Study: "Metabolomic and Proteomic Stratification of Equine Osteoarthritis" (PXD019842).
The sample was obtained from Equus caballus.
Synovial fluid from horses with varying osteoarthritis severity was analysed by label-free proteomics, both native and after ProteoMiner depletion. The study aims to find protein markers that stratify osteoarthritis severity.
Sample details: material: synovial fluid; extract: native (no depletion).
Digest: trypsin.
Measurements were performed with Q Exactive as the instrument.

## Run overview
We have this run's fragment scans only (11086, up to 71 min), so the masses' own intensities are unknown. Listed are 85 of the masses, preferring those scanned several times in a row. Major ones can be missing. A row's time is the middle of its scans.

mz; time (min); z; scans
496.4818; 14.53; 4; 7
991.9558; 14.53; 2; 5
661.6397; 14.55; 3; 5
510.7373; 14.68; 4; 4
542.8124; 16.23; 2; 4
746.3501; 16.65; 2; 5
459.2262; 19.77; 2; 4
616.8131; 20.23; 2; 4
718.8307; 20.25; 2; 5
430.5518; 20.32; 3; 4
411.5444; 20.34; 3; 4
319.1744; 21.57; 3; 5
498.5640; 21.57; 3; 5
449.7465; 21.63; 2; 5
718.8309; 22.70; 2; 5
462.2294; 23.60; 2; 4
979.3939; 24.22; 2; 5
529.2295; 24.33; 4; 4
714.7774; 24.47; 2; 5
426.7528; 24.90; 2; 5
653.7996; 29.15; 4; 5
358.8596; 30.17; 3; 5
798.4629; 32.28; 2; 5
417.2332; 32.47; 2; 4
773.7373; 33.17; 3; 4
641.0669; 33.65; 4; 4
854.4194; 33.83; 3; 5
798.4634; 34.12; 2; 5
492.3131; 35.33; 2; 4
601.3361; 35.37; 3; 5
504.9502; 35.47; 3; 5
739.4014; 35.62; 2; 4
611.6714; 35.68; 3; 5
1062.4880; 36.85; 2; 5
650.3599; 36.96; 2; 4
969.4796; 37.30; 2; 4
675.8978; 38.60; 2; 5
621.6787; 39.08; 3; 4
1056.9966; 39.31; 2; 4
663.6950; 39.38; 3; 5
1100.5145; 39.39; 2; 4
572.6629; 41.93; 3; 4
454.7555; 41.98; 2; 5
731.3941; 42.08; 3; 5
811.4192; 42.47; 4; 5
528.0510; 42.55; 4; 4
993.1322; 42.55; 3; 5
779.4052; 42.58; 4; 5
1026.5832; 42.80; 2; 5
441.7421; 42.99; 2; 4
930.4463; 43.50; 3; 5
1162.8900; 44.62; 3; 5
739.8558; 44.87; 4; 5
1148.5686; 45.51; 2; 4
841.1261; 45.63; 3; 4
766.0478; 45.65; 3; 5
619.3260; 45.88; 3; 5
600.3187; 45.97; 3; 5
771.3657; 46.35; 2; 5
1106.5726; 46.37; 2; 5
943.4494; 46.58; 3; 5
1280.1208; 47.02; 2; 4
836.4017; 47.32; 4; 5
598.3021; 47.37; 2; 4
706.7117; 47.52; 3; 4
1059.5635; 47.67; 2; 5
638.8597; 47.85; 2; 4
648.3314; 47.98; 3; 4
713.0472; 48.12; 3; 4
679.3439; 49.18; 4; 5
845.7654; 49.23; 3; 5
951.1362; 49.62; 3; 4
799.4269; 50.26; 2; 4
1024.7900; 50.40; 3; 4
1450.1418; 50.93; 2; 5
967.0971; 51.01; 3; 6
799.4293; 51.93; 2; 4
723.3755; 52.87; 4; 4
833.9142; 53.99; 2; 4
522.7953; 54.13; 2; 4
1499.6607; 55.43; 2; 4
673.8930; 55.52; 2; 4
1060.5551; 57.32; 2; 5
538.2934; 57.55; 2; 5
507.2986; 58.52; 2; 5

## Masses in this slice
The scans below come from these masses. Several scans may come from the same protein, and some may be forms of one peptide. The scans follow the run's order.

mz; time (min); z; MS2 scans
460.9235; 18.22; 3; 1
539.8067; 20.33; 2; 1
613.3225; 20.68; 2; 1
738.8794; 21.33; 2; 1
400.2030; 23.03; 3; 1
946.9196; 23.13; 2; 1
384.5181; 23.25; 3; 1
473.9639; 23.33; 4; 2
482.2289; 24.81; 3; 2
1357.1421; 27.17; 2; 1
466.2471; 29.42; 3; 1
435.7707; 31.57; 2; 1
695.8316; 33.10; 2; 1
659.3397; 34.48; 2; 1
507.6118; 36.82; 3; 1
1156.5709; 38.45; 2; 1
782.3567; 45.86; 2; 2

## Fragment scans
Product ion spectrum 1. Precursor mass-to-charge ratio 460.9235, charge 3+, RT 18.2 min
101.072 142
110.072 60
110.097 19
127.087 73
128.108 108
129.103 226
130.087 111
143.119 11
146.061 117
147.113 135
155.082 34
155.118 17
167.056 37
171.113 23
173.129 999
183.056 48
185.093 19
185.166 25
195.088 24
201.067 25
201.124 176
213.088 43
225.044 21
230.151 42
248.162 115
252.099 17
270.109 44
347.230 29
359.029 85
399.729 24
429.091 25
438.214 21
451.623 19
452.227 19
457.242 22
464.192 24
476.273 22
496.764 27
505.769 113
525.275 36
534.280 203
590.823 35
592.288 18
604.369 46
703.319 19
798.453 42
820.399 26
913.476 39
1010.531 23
Ions assigned:
y1+: 147.113
y2+: 248.162
y3+: 347.230
y4+: 476.273
y5+: 604.369
y7+: 798.453
y7++: 399.729
y8+: 913.476
y8++: 457.242
y9+: 1010.531
y9++: 505.769
y10++: 534.280
y11++: 590.823
b2+: 201.124
y1-H2O+: 129.103
y1-NH3+: 130.087
y2-H2O+: 230.151
y9-H2O++: 496.764
y10-H2O++: 525.275
a2+: 173.129
GP-CO internal: 127.087
IG-CO internal: 143.119
GP internal: 155.082
IG internal: 171.113
PD-CO internal: 185.093
GH internal: 195.088
PD internal: 213.088
GPD internal: 270.109
DGHK internal: 438.214
GHKE internal: 452.227
imm. H: 110.072
Suggested sequence: TVIGPDGHKEVTK
How sure: 99%
Protein: Fibrinogen alpha chain (FGA, A0A3Q2HTG2)

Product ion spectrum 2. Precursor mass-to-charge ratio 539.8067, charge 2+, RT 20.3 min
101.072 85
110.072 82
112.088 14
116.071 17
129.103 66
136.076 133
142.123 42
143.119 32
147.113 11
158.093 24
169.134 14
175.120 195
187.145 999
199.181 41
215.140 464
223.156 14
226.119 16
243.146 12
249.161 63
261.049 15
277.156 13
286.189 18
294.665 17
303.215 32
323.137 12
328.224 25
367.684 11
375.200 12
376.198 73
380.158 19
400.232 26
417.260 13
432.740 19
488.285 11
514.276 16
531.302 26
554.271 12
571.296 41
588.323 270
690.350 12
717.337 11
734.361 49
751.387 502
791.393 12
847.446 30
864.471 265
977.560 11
Ions assigned:
y1+: 175.120
y2+: 303.215
y3+: 417.260
y4+: 531.302
y5+: 588.323
y5++: 294.665
y6+: 751.387
y6++: 376.198
y7+: 864.471
y7++: 432.740
y8+: 977.560
b2+: 215.140
b3+: 328.224
y1-NH3+: 158.093
y2-NH3+: 286.189
y3-NH3+: 400.232
y4-NH3+: 514.276
y5-NH3+: 571.296
y6-NH3+: 734.361
y6-NH3++: 367.684
y7-NH3+: 847.446
a2+: 187.145
NK internal: 243.146
IY-CO internal: 249.161
IY internal: 277.156
imm. R-NH3: 112.088
imm. Y: 136.076
Suggested sequence: TLIYGNNKR
How sure: 99%
Protein: Immmunoglobulin lambda light chain variable region (IGL, A0A0A1E6K4)

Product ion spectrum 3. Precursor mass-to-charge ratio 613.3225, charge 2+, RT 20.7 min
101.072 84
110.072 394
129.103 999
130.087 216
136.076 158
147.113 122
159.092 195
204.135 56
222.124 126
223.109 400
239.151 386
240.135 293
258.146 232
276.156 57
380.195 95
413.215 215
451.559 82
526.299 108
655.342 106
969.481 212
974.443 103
Ions assigned:
y1+: 147.113
y2+: 276.156
y3+: 413.215
y4+: 526.299
y5+: 655.342
y7+: 969.481
y1-H2O+: 129.103
y1-NH3+: 130.087
y2-H2O+: 258.146
b2-H2O+: 239.151
b2-NH3+: 240.135
a1+: 101.072
ELH internal: 380.195
imm. H: 110.072
imm. W: 159.092
Suggested sequence: QKWQELHEK
How sure: 99%
Protein: Apolipoprotein A-I (APOA1, A0A9L0RR06)

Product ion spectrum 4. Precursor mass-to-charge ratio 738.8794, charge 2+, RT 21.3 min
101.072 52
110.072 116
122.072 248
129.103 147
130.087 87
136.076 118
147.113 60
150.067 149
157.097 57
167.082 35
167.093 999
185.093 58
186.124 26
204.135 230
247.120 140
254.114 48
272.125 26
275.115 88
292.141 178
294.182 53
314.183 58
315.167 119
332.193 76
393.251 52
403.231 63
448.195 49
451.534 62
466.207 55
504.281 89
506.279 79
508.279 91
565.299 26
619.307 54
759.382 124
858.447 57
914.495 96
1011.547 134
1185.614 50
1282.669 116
Ions assigned:
y1+: 147.113
y2+: 204.135
y3+: 332.193
y4+: 403.231
y5+: 504.281
y6+: 619.307
y9+: 914.495
y10+: 1011.547
y10++: 506.279
y12+: 1185.614
y13+: 1282.669
b3+: 292.141
b5+: 466.207
b8+: 759.382
b9+: 858.447
y1-H2O+: 129.103
y1-NH3+: 130.087
y2-H2O+: 186.124
y3-H2O+: 314.183
y3-NH3+: 315.167
b5-H2O+: 448.195
a2+: 167.093
PS-CO internal: 157.097
PS-H2O internal: 167.082
PS internal: 185.093
PSS-H2O internal: 254.114
PSS internal: 272.125
PPV internal: 294.182
PPVV internal: 393.251
PPVVD internal: 508.279
PSSPPV internal: 565.299
imm. Q: 101.072
imm. H: 110.072
Suggested sequence: GHPSSPPVVDTAQGK
How sure: 99%
Protein: Carboxylic ester hydrolase (LOC100050685, A0A9L0SFT5)

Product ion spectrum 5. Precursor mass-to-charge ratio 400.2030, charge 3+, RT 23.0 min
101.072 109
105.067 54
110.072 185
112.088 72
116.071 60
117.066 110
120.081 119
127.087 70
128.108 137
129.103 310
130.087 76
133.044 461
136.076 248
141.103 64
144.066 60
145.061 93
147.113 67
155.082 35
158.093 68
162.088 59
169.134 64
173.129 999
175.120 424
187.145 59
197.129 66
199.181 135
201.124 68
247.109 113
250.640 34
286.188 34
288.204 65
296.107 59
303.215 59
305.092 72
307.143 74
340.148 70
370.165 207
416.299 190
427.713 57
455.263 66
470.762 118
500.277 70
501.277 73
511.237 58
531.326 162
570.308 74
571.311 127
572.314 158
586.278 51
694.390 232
Ions assigned:
y1+: 175.120
y2+: 303.215
y3+: 416.299
y4+: 531.326
y5+: 694.390
y6++: 427.713
b2+: 201.124
y1-NH3+: 158.093
y2-NH3+: 286.188
a2+: 173.129
SGC(+57.02) internal: 305.092
imm. R-NH3: 112.088
imm. C(cam): 133.044
imm. Y: 136.076
Suggested sequence: SISGC(+57.02)YDLKR
How sure: 99%
Protein: Serpin family A member 1 (SERPINA1, A0A5F5PRE7)

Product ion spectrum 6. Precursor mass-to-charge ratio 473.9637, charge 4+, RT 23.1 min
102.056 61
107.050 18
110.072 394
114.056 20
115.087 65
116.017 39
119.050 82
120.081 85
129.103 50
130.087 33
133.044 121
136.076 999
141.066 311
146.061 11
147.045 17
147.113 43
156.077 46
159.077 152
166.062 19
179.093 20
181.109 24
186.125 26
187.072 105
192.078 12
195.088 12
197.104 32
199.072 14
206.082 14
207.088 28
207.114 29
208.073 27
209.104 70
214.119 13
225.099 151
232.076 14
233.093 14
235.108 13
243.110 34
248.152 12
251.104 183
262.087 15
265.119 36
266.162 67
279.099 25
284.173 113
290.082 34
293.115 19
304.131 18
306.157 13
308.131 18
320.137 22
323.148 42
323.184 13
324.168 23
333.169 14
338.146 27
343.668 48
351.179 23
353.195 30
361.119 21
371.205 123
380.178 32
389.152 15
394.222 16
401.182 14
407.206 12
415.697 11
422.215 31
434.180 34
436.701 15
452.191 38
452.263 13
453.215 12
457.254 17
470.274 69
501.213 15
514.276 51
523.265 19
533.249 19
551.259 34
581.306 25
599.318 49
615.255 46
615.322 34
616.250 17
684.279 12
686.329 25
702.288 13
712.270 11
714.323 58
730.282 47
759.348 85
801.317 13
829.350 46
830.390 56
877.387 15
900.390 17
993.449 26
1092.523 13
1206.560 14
Ions assigned:
y1+: 147.113
y2+: 284.173
y3+: 371.205
y4+: 470.274
y5+: 599.318
y6+: 759.348
y6++: 380.178
y7+: 830.390
y7++: 415.697
y8+: 993.449
y9+: 1092.523
y10+: 1206.560
b2+: 187.072
b7+: 801.317
b8+: 900.390
y1-H2O+: 129.103
y1-NH3+: 130.087
y2-H2O+: 266.162
y3-H2O+: 353.195
y4-H2O+: 452.263
y5-H2O+: 581.306
a2+: 159.077
AH-CO internal: 181.109
NV-CO internal: 186.125
SH-CO internal: 197.104
SH-H2O internal: 207.088
YA-CO internal: 207.114
AH internal: 209.104
NV internal: 214.119
SH internal: 225.099
AC(+57.02) internal: 232.076
YA internal: 235.108
DY-CO internal: 251.104
C(+57.02)E-CO internal: 262.087
YE-CO internal: 265.119
DY internal: 279.099
C(+57.02)E internal: 290.082
YE internal: 293.115
VSH-H2O internal: 306.157
EAH-H2O internal: 320.137
AHN internal: 323.148
VSH internal: 324.168
EAH internal: 338.146
HNV internal: 351.179
AC(+57.02)E internal: 361.119
C(+57.02)EV internal: 389.152
AHNV internal: 422.215
EAHN internal: 452.191
EVSH internal: 453.215
YEAH internal: 501.213
imm. E: 102.056
imm. H: 110.072
imm. C(cam): 133.044
imm. Y: 136.076
Suggested sequence: ADYEAHNVYAC(+57.02)EVSHK
How sure: 99%
Protein: Ig-like domain-containing protein (A0A3Q2LJM7)

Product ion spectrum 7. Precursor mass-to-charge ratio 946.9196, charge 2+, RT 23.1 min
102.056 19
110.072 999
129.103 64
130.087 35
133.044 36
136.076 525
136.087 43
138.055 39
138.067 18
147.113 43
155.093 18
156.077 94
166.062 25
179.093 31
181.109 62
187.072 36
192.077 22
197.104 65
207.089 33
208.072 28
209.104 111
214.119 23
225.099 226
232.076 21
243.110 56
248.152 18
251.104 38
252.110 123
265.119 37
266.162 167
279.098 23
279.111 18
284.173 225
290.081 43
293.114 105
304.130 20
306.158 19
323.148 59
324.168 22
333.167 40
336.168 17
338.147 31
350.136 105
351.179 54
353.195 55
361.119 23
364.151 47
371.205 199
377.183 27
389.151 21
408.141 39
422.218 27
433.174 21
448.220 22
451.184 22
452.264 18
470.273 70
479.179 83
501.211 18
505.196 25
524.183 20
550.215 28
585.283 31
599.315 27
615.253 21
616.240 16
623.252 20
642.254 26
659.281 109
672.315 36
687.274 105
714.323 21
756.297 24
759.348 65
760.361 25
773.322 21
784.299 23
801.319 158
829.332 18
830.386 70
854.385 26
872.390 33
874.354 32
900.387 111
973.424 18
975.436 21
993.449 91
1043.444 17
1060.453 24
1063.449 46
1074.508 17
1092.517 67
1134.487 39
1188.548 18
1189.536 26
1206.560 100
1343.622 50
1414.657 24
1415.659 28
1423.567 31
Same neutral mass as scan 6, in a different charge state and at about the same time. Shared peaks include scan 6's y3+, y4+, y5+, y6+, y7+, y8+, y9+ and y10+.
Ions assigned:
y1+: 147.113
y2+: 284.173
y3+: 371.205
y4+: 470.273
y5+: 599.315
y6+: 759.348
y7+: 830.386
y8+: 993.449
y9+: 1092.517
y10+: 1206.560
y11+: 1343.622
y11++: 672.315
y12+: 1414.657
b2+: 187.072
b3+: 350.136
b4+: 479.179
b5+: 550.215
b6+: 687.274
b7+: 801.319
b8+: 900.387
b9+: 1063.449
b10+: 1134.487
b12+: 1423.567
y1-H2O+: 129.103
y1-NH3+: 130.087
y2-H2O+: 266.162
y3-H2O+: 353.195
y4-H2O+: 452.264
y8-H2O+: 975.436
y9-H2O+: 1074.508
y10-H2O+: 1188.548
y10-NH3+: 1189.536
b7-NH3+: 784.299
a4+: 451.184
a6+: 659.281
a7+: 773.322
a8+: 872.390
AH-CO internal: 181.109
SH-CO internal: 197.104
SH-H2O internal: 207.089
AH internal: 209.104
NV internal: 214.119
SH internal: 225.099
AC(+57.02) internal: 232.076
DY-CO internal: 251.104
HN internal: 252.110
YE-CO internal: 265.119
DY internal: 279.098
C(+57.02)E internal: 290.081
YE internal: 293.114
VSH-H2O internal: 306.158
AHN internal: 323.148
VSH internal: 324.168
EAH internal: 338.147
HNV internal: 351.179
AC(+57.02)E internal: 361.119
YEA internal: 364.151
NVY internal: 377.183
C(+57.02)EV internal: 389.151
DYE internal: 408.141
AHNV internal: 422.218
NVYA internal: 448.220
YEAH internal: 501.211
YAC(+57.02)E internal: 524.183
imm. E: 102.056
imm. H: 110.072
imm. C(cam): 133.044
imm. Y: 136.076
y12+ isotope: 1415.659
Suggested sequence: ADYEAHNVYAC(+57.02)EVSHK
How sure: 99%
Protein: Ig-like domain-containing protein (A0A3Q2LJM7)

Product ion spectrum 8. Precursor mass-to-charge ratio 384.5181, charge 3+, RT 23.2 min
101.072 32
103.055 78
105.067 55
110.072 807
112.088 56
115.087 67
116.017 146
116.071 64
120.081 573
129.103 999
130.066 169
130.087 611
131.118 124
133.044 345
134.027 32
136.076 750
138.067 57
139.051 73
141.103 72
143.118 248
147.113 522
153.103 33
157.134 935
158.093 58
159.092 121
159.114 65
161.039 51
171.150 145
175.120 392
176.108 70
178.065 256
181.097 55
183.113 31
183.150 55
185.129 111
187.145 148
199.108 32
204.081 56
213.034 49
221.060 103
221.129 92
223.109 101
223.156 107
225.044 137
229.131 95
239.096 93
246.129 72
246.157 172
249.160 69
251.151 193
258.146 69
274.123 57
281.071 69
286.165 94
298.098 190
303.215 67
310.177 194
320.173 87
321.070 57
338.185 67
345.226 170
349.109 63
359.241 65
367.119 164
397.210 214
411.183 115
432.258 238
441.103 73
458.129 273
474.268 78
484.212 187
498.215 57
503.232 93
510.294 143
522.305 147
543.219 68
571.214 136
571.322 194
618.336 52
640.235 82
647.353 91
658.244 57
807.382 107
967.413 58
Ions assigned:
y1+: 147.113
y2+: 310.177
y3+: 397.210
y3++: 199.108
y4+: 510.294
y5+: 647.353
y6+: 807.382
y7+: 967.413
y7++: 484.212
b2+: 185.129
y1-H2O+: 129.103
y1-NH3+: 130.087
a2+: 157.134
HLS-H2O internal: 320.173
HLS internal: 338.185
C(+57.02)HL internal: 411.183
C(+57.02)C(+57.02)H internal: 458.129
C(+57.02)HLS internal: 498.215
LC(+57.02)C(+57.02)H internal: 571.214
imm. H: 110.072
imm. C(cam): 133.044
imm. Y: 136.076
Suggested sequence: ALC(+57.02)C(+57.02)HLSYK
How sure: 99%
Protein: Pantetheinase (VNN1, F6Z129)

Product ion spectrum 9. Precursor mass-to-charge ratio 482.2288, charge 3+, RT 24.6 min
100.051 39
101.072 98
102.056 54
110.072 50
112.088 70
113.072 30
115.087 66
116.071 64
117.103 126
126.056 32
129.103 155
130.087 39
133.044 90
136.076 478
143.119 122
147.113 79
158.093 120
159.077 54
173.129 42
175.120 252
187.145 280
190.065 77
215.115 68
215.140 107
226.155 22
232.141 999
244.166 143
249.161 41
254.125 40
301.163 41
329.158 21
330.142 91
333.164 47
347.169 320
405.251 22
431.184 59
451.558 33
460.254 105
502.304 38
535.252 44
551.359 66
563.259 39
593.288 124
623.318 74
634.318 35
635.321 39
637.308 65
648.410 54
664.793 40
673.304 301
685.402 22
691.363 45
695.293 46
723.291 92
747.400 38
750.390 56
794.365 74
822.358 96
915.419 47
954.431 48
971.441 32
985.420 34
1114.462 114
Ions assigned:
y1+: 175.120
y2+: 232.141
y3+: 347.169
y4+: 460.254
y5+: 623.318
y7+: 915.419
y9++: 593.288
y10++: 673.304
b6+: 822.358
b7+: 985.420
y1-NH3+: 158.093
y2-NH3+: 215.115
y3-H2O+: 329.158
y3-NH3+: 330.142
y10-NH3++: 664.793
a6+: 794.365
C(+57.02)NR internal: 431.184
NRYE internal: 563.259
imm. E: 102.056
imm. R-NH3: 112.088
imm. C(cam): 133.044
imm. Y: 136.076
Suggested sequence: VC(+57.02)NRYEYLN(+0.98)GR
How sure: 99%
Protein: Plasminogen (PLG, A0A9L0SQ87)

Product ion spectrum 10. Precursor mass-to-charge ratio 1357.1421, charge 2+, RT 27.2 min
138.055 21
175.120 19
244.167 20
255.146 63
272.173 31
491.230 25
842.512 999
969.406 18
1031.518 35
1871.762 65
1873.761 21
Ions assigned:
y1+: 175.120
y2+: 272.173
y16+: 1871.762
b8+: 842.512
y2-NH3+: 255.146
Suggested sequence: RPLPHLGASMQAC(+57.02)GEAVYC(+57.02)DDIPR
How sure: 60%
Protein: Xanthine dehydrogenase/oxidase (LOC100054601, A0A3Q2H3V8), if the peptide is right

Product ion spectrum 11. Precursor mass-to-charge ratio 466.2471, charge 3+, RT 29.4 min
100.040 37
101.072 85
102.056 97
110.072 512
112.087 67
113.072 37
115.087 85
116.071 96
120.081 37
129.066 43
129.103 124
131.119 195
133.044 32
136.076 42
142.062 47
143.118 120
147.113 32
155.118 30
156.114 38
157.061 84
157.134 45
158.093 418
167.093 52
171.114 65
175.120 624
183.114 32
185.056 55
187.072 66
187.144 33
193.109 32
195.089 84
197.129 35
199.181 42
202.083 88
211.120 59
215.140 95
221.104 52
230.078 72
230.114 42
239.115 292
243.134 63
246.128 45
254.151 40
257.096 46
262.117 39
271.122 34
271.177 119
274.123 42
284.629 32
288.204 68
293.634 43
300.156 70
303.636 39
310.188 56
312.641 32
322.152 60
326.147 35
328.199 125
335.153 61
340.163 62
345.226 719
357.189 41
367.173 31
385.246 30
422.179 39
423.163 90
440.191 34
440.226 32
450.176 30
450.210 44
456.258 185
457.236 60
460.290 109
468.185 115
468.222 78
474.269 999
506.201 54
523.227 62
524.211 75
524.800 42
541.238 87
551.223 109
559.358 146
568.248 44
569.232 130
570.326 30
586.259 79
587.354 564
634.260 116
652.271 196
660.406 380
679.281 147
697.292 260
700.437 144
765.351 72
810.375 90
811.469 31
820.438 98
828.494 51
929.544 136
Ions assigned:
y1+: 175.120
y2+: 288.204
y3+: 345.226
y4+: 474.269
y5+: 587.354
y6+: 700.437
y7+: 828.494
y8+: 929.544
b2+: 230.078
b4+: 468.185
b5+: 569.232
b6+: 697.292
b7+: 810.375
y1-NH3+: 158.093
y2-NH3+: 271.177
y3-NH3+: 328.199
y4-H2O+: 456.258
y5-NH3+: 570.326
y7-NH3+: 811.469
y9-H2O++: 524.800
b4-H2O+: 450.176
b5-H2O+: 551.223
b6-H2O+: 679.281
a2+: 202.083
a4+: 440.191
a5+: 541.238
GL-CO internal: 143.118
GL internal: 171.114
EG internal: 187.072
TH-CO internal: 211.120
LE-CO internal: 215.140
TH-H2O internal: 221.104
TQ internal: 230.114
TH internal: 239.115
LE internal: 243.134
LEG internal: 300.156
THT-H2O internal: 322.152
THT internal: 340.163
HTQ internal: 367.173
THTQ internal: 468.222
imm. Q: 101.072
imm. E: 102.056
imm. H: 110.072
imm. R-NH3: 112.087
Suggested sequence: (+57.02)-GDTHTQILEGLR
How sure: 70%
Protein: Serpin family A member 1 (SERPINA1, A0A5F5PRE7), if the peptide is right

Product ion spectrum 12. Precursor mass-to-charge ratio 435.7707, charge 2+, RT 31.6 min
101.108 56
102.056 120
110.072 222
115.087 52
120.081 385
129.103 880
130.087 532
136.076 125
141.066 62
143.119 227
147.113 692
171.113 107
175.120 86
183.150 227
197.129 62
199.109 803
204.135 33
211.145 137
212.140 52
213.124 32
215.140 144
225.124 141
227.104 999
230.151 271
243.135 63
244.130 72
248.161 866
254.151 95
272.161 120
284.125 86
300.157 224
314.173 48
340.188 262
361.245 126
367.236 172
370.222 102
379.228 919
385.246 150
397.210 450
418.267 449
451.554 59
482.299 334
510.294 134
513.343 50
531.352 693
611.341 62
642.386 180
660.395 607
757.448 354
Ions assigned:
y1+: 147.113
y2+: 248.161
y3+: 361.245
y4+: 418.267
y5+: 531.352
y6+: 660.395
y7+: 757.448
y7++: 379.228
b2+: 211.145
b3+: 340.188
b5+: 510.294
y1-H2O+: 129.103
y1-NH3+: 130.087
y2-H2O+: 230.151
y5-H2O+: 513.343
y6-H2O+: 642.386
y7-H2O++: 370.222
a2+: 183.150
a5+: 482.299
LG-CO internal: 143.119
LG internal: 171.113
IT-H2O internal: 197.129
PE-CO internal: 199.109
IT internal: 215.140
EL-H2O internal: 225.124
PE internal: 227.104
EL internal: 243.135
GIT-H2O internal: 254.151
GIT internal: 272.161
ELG internal: 300.157
LGIT internal: 385.246
PELG internal: 397.210
PELGIT internal: 611.341
imm. K: 101.108
imm. E: 102.056
Suggested sequence: LPELGITK
How sure: 99%
Protein: Serpin family A member 1 (SERPINA1, A0A5F5PRE7)

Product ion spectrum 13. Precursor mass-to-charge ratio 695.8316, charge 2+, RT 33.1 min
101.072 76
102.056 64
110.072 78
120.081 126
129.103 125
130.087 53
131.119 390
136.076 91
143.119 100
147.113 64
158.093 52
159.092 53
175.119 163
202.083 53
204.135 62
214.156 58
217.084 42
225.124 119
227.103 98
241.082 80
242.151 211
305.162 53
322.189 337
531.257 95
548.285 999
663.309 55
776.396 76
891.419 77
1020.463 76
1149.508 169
Ions assigned:
y1+: 175.119
y2+: 322.189
y4+: 548.285
y5+: 663.309
y6+: 776.396
y7+: 891.419
y8+: 1020.463
y9+: 1149.508
b2+: 242.151
y1-NH3+: 158.093
y2-NH3+: 305.162
y4-NH3+: 531.257
b2-NH3+: 225.124
a2+: 214.156
PE internal: 227.103
imm. Q: 101.072
imm. E: 102.056
imm. F: 120.081
Suggested sequence: LQEEDLDPEFR
How sure: 99%
Protein: Guanylate binding protein 1 (GBP1, F7D8W6)

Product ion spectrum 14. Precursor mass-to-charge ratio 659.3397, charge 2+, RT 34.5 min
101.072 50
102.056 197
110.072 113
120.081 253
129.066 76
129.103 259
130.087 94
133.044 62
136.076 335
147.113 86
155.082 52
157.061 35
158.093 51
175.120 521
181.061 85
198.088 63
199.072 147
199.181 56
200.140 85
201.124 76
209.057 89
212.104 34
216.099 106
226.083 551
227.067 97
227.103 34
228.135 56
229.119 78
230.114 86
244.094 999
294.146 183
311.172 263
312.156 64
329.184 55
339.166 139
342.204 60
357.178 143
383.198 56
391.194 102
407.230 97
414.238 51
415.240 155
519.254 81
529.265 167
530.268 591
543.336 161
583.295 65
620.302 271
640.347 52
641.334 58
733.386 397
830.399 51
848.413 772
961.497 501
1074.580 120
Ions assigned:
y1+: 175.120
y3+: 391.194
y4+: 519.254
y5+: 620.302
y6+: 733.386
y7+: 848.413
y8+: 961.497
y9+: 1074.580
b2+: 244.094
b3+: 357.178
y1-NH3+: 158.093
y7-H2O+: 830.399
b2-H2O+: 226.083
b2-NH3+: 227.067
b3-H2O+: 339.166
a1+: 102.056
a2+: 216.099
a3+: 329.184
NI-CO internal: 200.140
ID-CO internal: 201.124
TQ-H2O internal: 212.104
NI internal: 228.135
ID internal: 229.119
TQ internal: 230.114
IID internal: 342.204
imm. Q: 101.072
Suggested sequence: ENIIDLTQTDR
How sure: 99%
Protein: Lipocalin/cytosolic fatty-acid binding domain-containing protein (LOC100053601, A0A5F5PQP7)

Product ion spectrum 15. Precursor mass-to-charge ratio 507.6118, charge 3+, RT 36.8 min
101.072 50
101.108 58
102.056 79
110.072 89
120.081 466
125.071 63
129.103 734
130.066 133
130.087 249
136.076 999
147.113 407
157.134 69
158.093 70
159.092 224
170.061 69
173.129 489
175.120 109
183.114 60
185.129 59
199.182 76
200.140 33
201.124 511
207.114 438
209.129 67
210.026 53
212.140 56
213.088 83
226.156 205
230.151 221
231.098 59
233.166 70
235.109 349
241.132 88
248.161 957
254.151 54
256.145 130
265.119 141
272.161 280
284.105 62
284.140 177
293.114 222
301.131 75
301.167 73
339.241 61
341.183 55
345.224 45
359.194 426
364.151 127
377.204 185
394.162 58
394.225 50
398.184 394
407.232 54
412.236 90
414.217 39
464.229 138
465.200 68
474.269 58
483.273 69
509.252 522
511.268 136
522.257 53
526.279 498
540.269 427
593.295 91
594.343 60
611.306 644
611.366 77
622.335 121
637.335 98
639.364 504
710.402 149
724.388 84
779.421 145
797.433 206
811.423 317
Ions assigned:
y1+: 147.113
y2+: 248.161
y3+: 377.204
y4+: 540.269
y5+: 611.306
y6+: 724.388
y7+: 811.423
b2+: 226.156
b3+: 412.236
b4+: 526.279
b5+: 639.364
b6+: 710.402
b7+: 797.433
b11++: 637.335
y1-H2O+: 129.103
y1-NH3+: 130.087
y2-H2O+: 230.151
y3-H2O+: 359.194
y4-H2O+: 522.257
y5-H2O+: 593.295
b2-NH3+: 209.129
b3-H2O+: 394.225
b4-NH3+: 509.252
b5-NH3+: 622.335
b7-H2O+: 779.421
a1+: 101.108
a5+: 611.366
LA-CO internal: 157.134
SL-CO internal: 173.129
SL-H2O internal: 183.114
LA internal: 185.129
SL internal: 201.124
AY-CO internal: 207.114
ET-H2O internal: 213.088
ET internal: 231.098
AY internal: 235.109
LAS-H2O internal: 254.151
PW-CO internal: 256.145
YE-CO internal: 265.119
LAS internal: 272.161
PW internal: 284.140
YE internal: 293.114
WN internal: 301.131
AYE internal: 364.151
YET internal: 394.162
PWN internal: 398.184
WNL internal: 414.217
AYET internal: 465.200
PWNL internal: 511.268
imm. E: 102.056
imm. Y: 136.076
imm. W: 159.092
Suggested sequence: KPWNLASLAYETK
How sure: 99%
Protein: Complement component C9 (C9, P48770)

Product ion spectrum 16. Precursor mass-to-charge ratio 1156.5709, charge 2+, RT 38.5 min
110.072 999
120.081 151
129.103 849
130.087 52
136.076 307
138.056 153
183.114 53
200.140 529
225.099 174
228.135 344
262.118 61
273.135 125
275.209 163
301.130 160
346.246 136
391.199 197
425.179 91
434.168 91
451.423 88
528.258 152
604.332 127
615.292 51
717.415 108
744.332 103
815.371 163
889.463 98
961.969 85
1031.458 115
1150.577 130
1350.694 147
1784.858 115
Ions assigned:
y2+: 275.209
y3+: 346.246
y5+: 604.332
y6+: 717.415
y8+: 889.463
y10+: 1150.577
y12+: 1350.694
b2+: 228.135
b3+: 391.199
b4+: 528.258
b5+: 615.292
b6+: 744.332
b7+: 815.371
y1-H2O+: 129.103
y1-NH3+: 130.087
b9-H2O+: 1031.458
a2+: 200.140
HS internal: 225.099
NF internal: 262.118
YH-CO internal: 273.135
YH internal: 301.130
HSEA internal: 425.179
NFGD internal: 434.168
imm. H: 110.072
imm. F: 120.081
imm. Y: 136.076
Suggested sequence: NLYHSEAFSINFGDIEEAKK
How sure: 99%
Protein: a variant or close relative of Serpin family A member 1 (SERPINA1, A0A5F5PRE7)

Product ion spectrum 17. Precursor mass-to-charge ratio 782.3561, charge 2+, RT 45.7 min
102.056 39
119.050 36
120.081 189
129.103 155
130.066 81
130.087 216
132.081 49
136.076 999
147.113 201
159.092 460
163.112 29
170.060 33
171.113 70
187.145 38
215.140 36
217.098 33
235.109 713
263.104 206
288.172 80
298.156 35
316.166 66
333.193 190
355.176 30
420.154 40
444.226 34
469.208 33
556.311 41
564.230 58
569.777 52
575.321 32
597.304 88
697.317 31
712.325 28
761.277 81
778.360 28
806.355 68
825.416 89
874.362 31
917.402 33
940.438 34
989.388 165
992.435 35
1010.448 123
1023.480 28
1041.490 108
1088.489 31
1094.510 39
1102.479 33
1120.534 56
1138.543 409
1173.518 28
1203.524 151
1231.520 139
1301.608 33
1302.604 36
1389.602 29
Ions assigned:
y1+: 147.113
y2+: 333.193
y4+: 575.321
y5+: 712.325
y6+: 825.416
y7+: 940.438
y8+: 1041.490
y9+: 1138.543
y9++: 569.777
y10+: 1301.608
b2+: 263.104
b8+: 989.388
b9+: 1102.479
b10+: 1231.520
y1-H2O+: 129.103
y1-NH3+: 130.087
y2-NH3+: 316.166
y3-H2O+: 444.226
y8-H2O+: 1023.480
y9-H2O+: 1120.534
a2+: 235.109
a10+: 1203.524
PTDID(+21.98) internal: 564.230
imm. E: 102.056
imm. F: 120.081
imm. Y: 136.076
imm. W: 159.092
y10+ isotope: 1302.604
Suggested sequence: DFYPTDIDIEWK, carrying a sodium ion in place of a proton (+21.982 Da) at an undetermined site
How sure: 90%
Protein: Immunoglobulin heavy constant mu (IGHM, A0A5F5PLA4)

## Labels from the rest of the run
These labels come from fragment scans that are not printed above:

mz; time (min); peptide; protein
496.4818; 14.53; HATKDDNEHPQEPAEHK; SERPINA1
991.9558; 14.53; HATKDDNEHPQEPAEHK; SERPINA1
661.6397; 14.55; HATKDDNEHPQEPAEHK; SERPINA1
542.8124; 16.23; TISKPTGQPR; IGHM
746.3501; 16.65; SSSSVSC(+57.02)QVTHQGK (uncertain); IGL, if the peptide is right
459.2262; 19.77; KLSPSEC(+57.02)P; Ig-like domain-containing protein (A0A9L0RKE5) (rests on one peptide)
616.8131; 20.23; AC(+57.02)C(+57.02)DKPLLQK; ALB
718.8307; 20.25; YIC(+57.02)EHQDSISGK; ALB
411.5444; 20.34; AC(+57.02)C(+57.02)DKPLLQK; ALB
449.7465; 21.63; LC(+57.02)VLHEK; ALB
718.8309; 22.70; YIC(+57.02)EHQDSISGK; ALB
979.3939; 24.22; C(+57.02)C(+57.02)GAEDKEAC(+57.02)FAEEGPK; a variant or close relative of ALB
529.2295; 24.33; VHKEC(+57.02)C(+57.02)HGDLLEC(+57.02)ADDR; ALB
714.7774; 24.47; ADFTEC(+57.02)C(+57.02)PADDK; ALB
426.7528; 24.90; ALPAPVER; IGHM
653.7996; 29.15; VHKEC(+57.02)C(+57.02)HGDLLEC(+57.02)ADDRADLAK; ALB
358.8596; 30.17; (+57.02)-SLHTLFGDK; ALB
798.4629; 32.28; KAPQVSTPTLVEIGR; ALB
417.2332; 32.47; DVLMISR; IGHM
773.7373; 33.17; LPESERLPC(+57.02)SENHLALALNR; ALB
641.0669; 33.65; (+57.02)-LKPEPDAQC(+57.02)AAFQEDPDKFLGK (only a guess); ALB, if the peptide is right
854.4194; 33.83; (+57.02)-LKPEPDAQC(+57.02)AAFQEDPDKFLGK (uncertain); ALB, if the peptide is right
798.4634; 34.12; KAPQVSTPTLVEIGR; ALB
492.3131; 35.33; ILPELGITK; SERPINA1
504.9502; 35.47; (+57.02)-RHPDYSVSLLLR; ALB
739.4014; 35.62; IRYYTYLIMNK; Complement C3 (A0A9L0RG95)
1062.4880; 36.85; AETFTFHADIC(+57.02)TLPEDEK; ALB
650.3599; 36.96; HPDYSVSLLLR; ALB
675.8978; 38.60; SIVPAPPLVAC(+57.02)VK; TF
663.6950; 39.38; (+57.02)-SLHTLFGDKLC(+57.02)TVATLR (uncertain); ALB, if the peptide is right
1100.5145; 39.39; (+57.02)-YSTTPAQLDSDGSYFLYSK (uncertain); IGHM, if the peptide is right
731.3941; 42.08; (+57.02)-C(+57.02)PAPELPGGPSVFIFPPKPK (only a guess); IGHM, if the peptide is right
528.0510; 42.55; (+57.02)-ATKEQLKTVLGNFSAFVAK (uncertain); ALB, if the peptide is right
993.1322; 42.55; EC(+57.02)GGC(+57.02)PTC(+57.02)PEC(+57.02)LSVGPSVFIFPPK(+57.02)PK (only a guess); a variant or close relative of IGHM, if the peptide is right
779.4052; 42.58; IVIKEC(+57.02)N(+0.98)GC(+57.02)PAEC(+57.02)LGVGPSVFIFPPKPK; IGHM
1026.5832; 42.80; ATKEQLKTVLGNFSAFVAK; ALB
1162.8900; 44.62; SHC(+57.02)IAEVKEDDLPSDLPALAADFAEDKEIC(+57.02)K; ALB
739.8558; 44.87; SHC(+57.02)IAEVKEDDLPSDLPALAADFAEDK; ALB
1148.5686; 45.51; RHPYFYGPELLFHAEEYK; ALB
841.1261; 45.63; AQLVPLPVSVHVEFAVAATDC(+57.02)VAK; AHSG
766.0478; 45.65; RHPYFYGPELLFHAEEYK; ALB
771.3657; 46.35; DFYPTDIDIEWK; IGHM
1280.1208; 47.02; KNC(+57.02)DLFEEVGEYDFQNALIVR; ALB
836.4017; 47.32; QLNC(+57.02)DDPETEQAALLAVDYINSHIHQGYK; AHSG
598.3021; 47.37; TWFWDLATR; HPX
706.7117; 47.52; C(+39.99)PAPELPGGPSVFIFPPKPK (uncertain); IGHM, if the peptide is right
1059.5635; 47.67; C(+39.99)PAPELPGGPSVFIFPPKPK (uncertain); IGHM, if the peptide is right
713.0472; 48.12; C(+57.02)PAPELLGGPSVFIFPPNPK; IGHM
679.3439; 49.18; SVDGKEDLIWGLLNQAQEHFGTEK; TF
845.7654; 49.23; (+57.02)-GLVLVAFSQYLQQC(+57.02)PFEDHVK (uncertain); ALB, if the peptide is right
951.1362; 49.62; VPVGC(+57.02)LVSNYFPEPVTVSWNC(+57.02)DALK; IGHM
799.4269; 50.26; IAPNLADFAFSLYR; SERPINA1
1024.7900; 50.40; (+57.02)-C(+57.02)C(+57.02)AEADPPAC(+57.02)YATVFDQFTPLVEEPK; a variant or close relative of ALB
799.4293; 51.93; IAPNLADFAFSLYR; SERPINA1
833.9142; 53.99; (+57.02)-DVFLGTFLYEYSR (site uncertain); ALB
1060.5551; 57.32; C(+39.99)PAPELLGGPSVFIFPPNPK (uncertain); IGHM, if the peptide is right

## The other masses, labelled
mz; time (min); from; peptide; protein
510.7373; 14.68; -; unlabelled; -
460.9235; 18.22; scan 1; TVIGPDGHKEVTK; FGA
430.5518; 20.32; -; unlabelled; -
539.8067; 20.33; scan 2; TLIYGNNKR; IGL
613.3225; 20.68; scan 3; QKWQELHEK; APOA1
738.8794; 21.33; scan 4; GHPSSPPVVDTAQGK; Carboxylic ester hydrolase (A0A9L0SFT5)
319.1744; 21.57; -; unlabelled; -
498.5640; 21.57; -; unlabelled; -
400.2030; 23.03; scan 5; SISGC(+57.02)YDLKR; SERPINA1
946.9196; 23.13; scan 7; ADYEAHNVYAC(+57.02)EVSHK; Ig-like domain-containing protein (A0A3Q2LJM7)
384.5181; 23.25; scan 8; ALC(+57.02)C(+57.02)HLSYK; VNN1
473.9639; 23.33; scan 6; ADYEAHNVYAC(+57.02)EVSHK; Ig-like domain-containing protein (A0A3Q2LJM7)
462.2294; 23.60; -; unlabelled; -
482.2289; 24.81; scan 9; VC(+57.02)NRYEYLN(+0.98)GR; PLG
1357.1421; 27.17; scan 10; RPLPHLGASMQAC(+57.02)GEAVYC(+57.02)DDIPR (uncertain); Xanthine dehydrogenase/oxidase (A0A3Q2H3V8), if the peptide is right
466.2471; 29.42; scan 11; (+57.02)-GDTHTQILEGLR (uncertain); SERPINA1, if the peptide is right
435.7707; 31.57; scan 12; LPELGITK; SERPINA1
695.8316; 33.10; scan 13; LQEEDLDPEFR; GBP1
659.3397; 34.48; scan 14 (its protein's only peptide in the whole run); ENIIDLTQTDR; Lipocalin/cytosolic fatty-acid binding domain-containing protein (A0A5F5PQP7) (rests on one peptide)
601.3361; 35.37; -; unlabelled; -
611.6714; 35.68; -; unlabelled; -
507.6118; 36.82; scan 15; KPWNLASLAYETK; C9
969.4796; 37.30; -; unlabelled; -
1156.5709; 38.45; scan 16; NLYHSEAFSINFGDIEEAKK; a variant or close relative of SERPINA1
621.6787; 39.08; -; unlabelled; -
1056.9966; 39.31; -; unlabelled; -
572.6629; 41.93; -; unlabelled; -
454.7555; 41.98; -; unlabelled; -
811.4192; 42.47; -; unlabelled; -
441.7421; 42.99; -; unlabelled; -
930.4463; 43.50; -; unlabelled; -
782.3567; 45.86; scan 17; DFYPTDIDIEWK and a sodium ion in place of a proton (+21.982 Da), position not fixed by the fragments; IGHM
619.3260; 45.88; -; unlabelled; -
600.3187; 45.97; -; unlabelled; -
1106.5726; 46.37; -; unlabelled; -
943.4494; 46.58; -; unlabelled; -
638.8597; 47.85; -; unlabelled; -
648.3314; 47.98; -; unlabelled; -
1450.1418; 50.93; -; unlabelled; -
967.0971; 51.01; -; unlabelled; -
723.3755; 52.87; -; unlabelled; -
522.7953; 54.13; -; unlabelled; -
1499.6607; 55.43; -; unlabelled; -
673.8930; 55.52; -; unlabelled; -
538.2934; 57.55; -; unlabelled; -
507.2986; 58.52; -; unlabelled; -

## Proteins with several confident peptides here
- Scans 5, 12 and 16: 3 peptides of Serpin family A member 1 (SERPINA1, A0A5F5PRE7) or of its close relatives. Scan 11 may belong here too.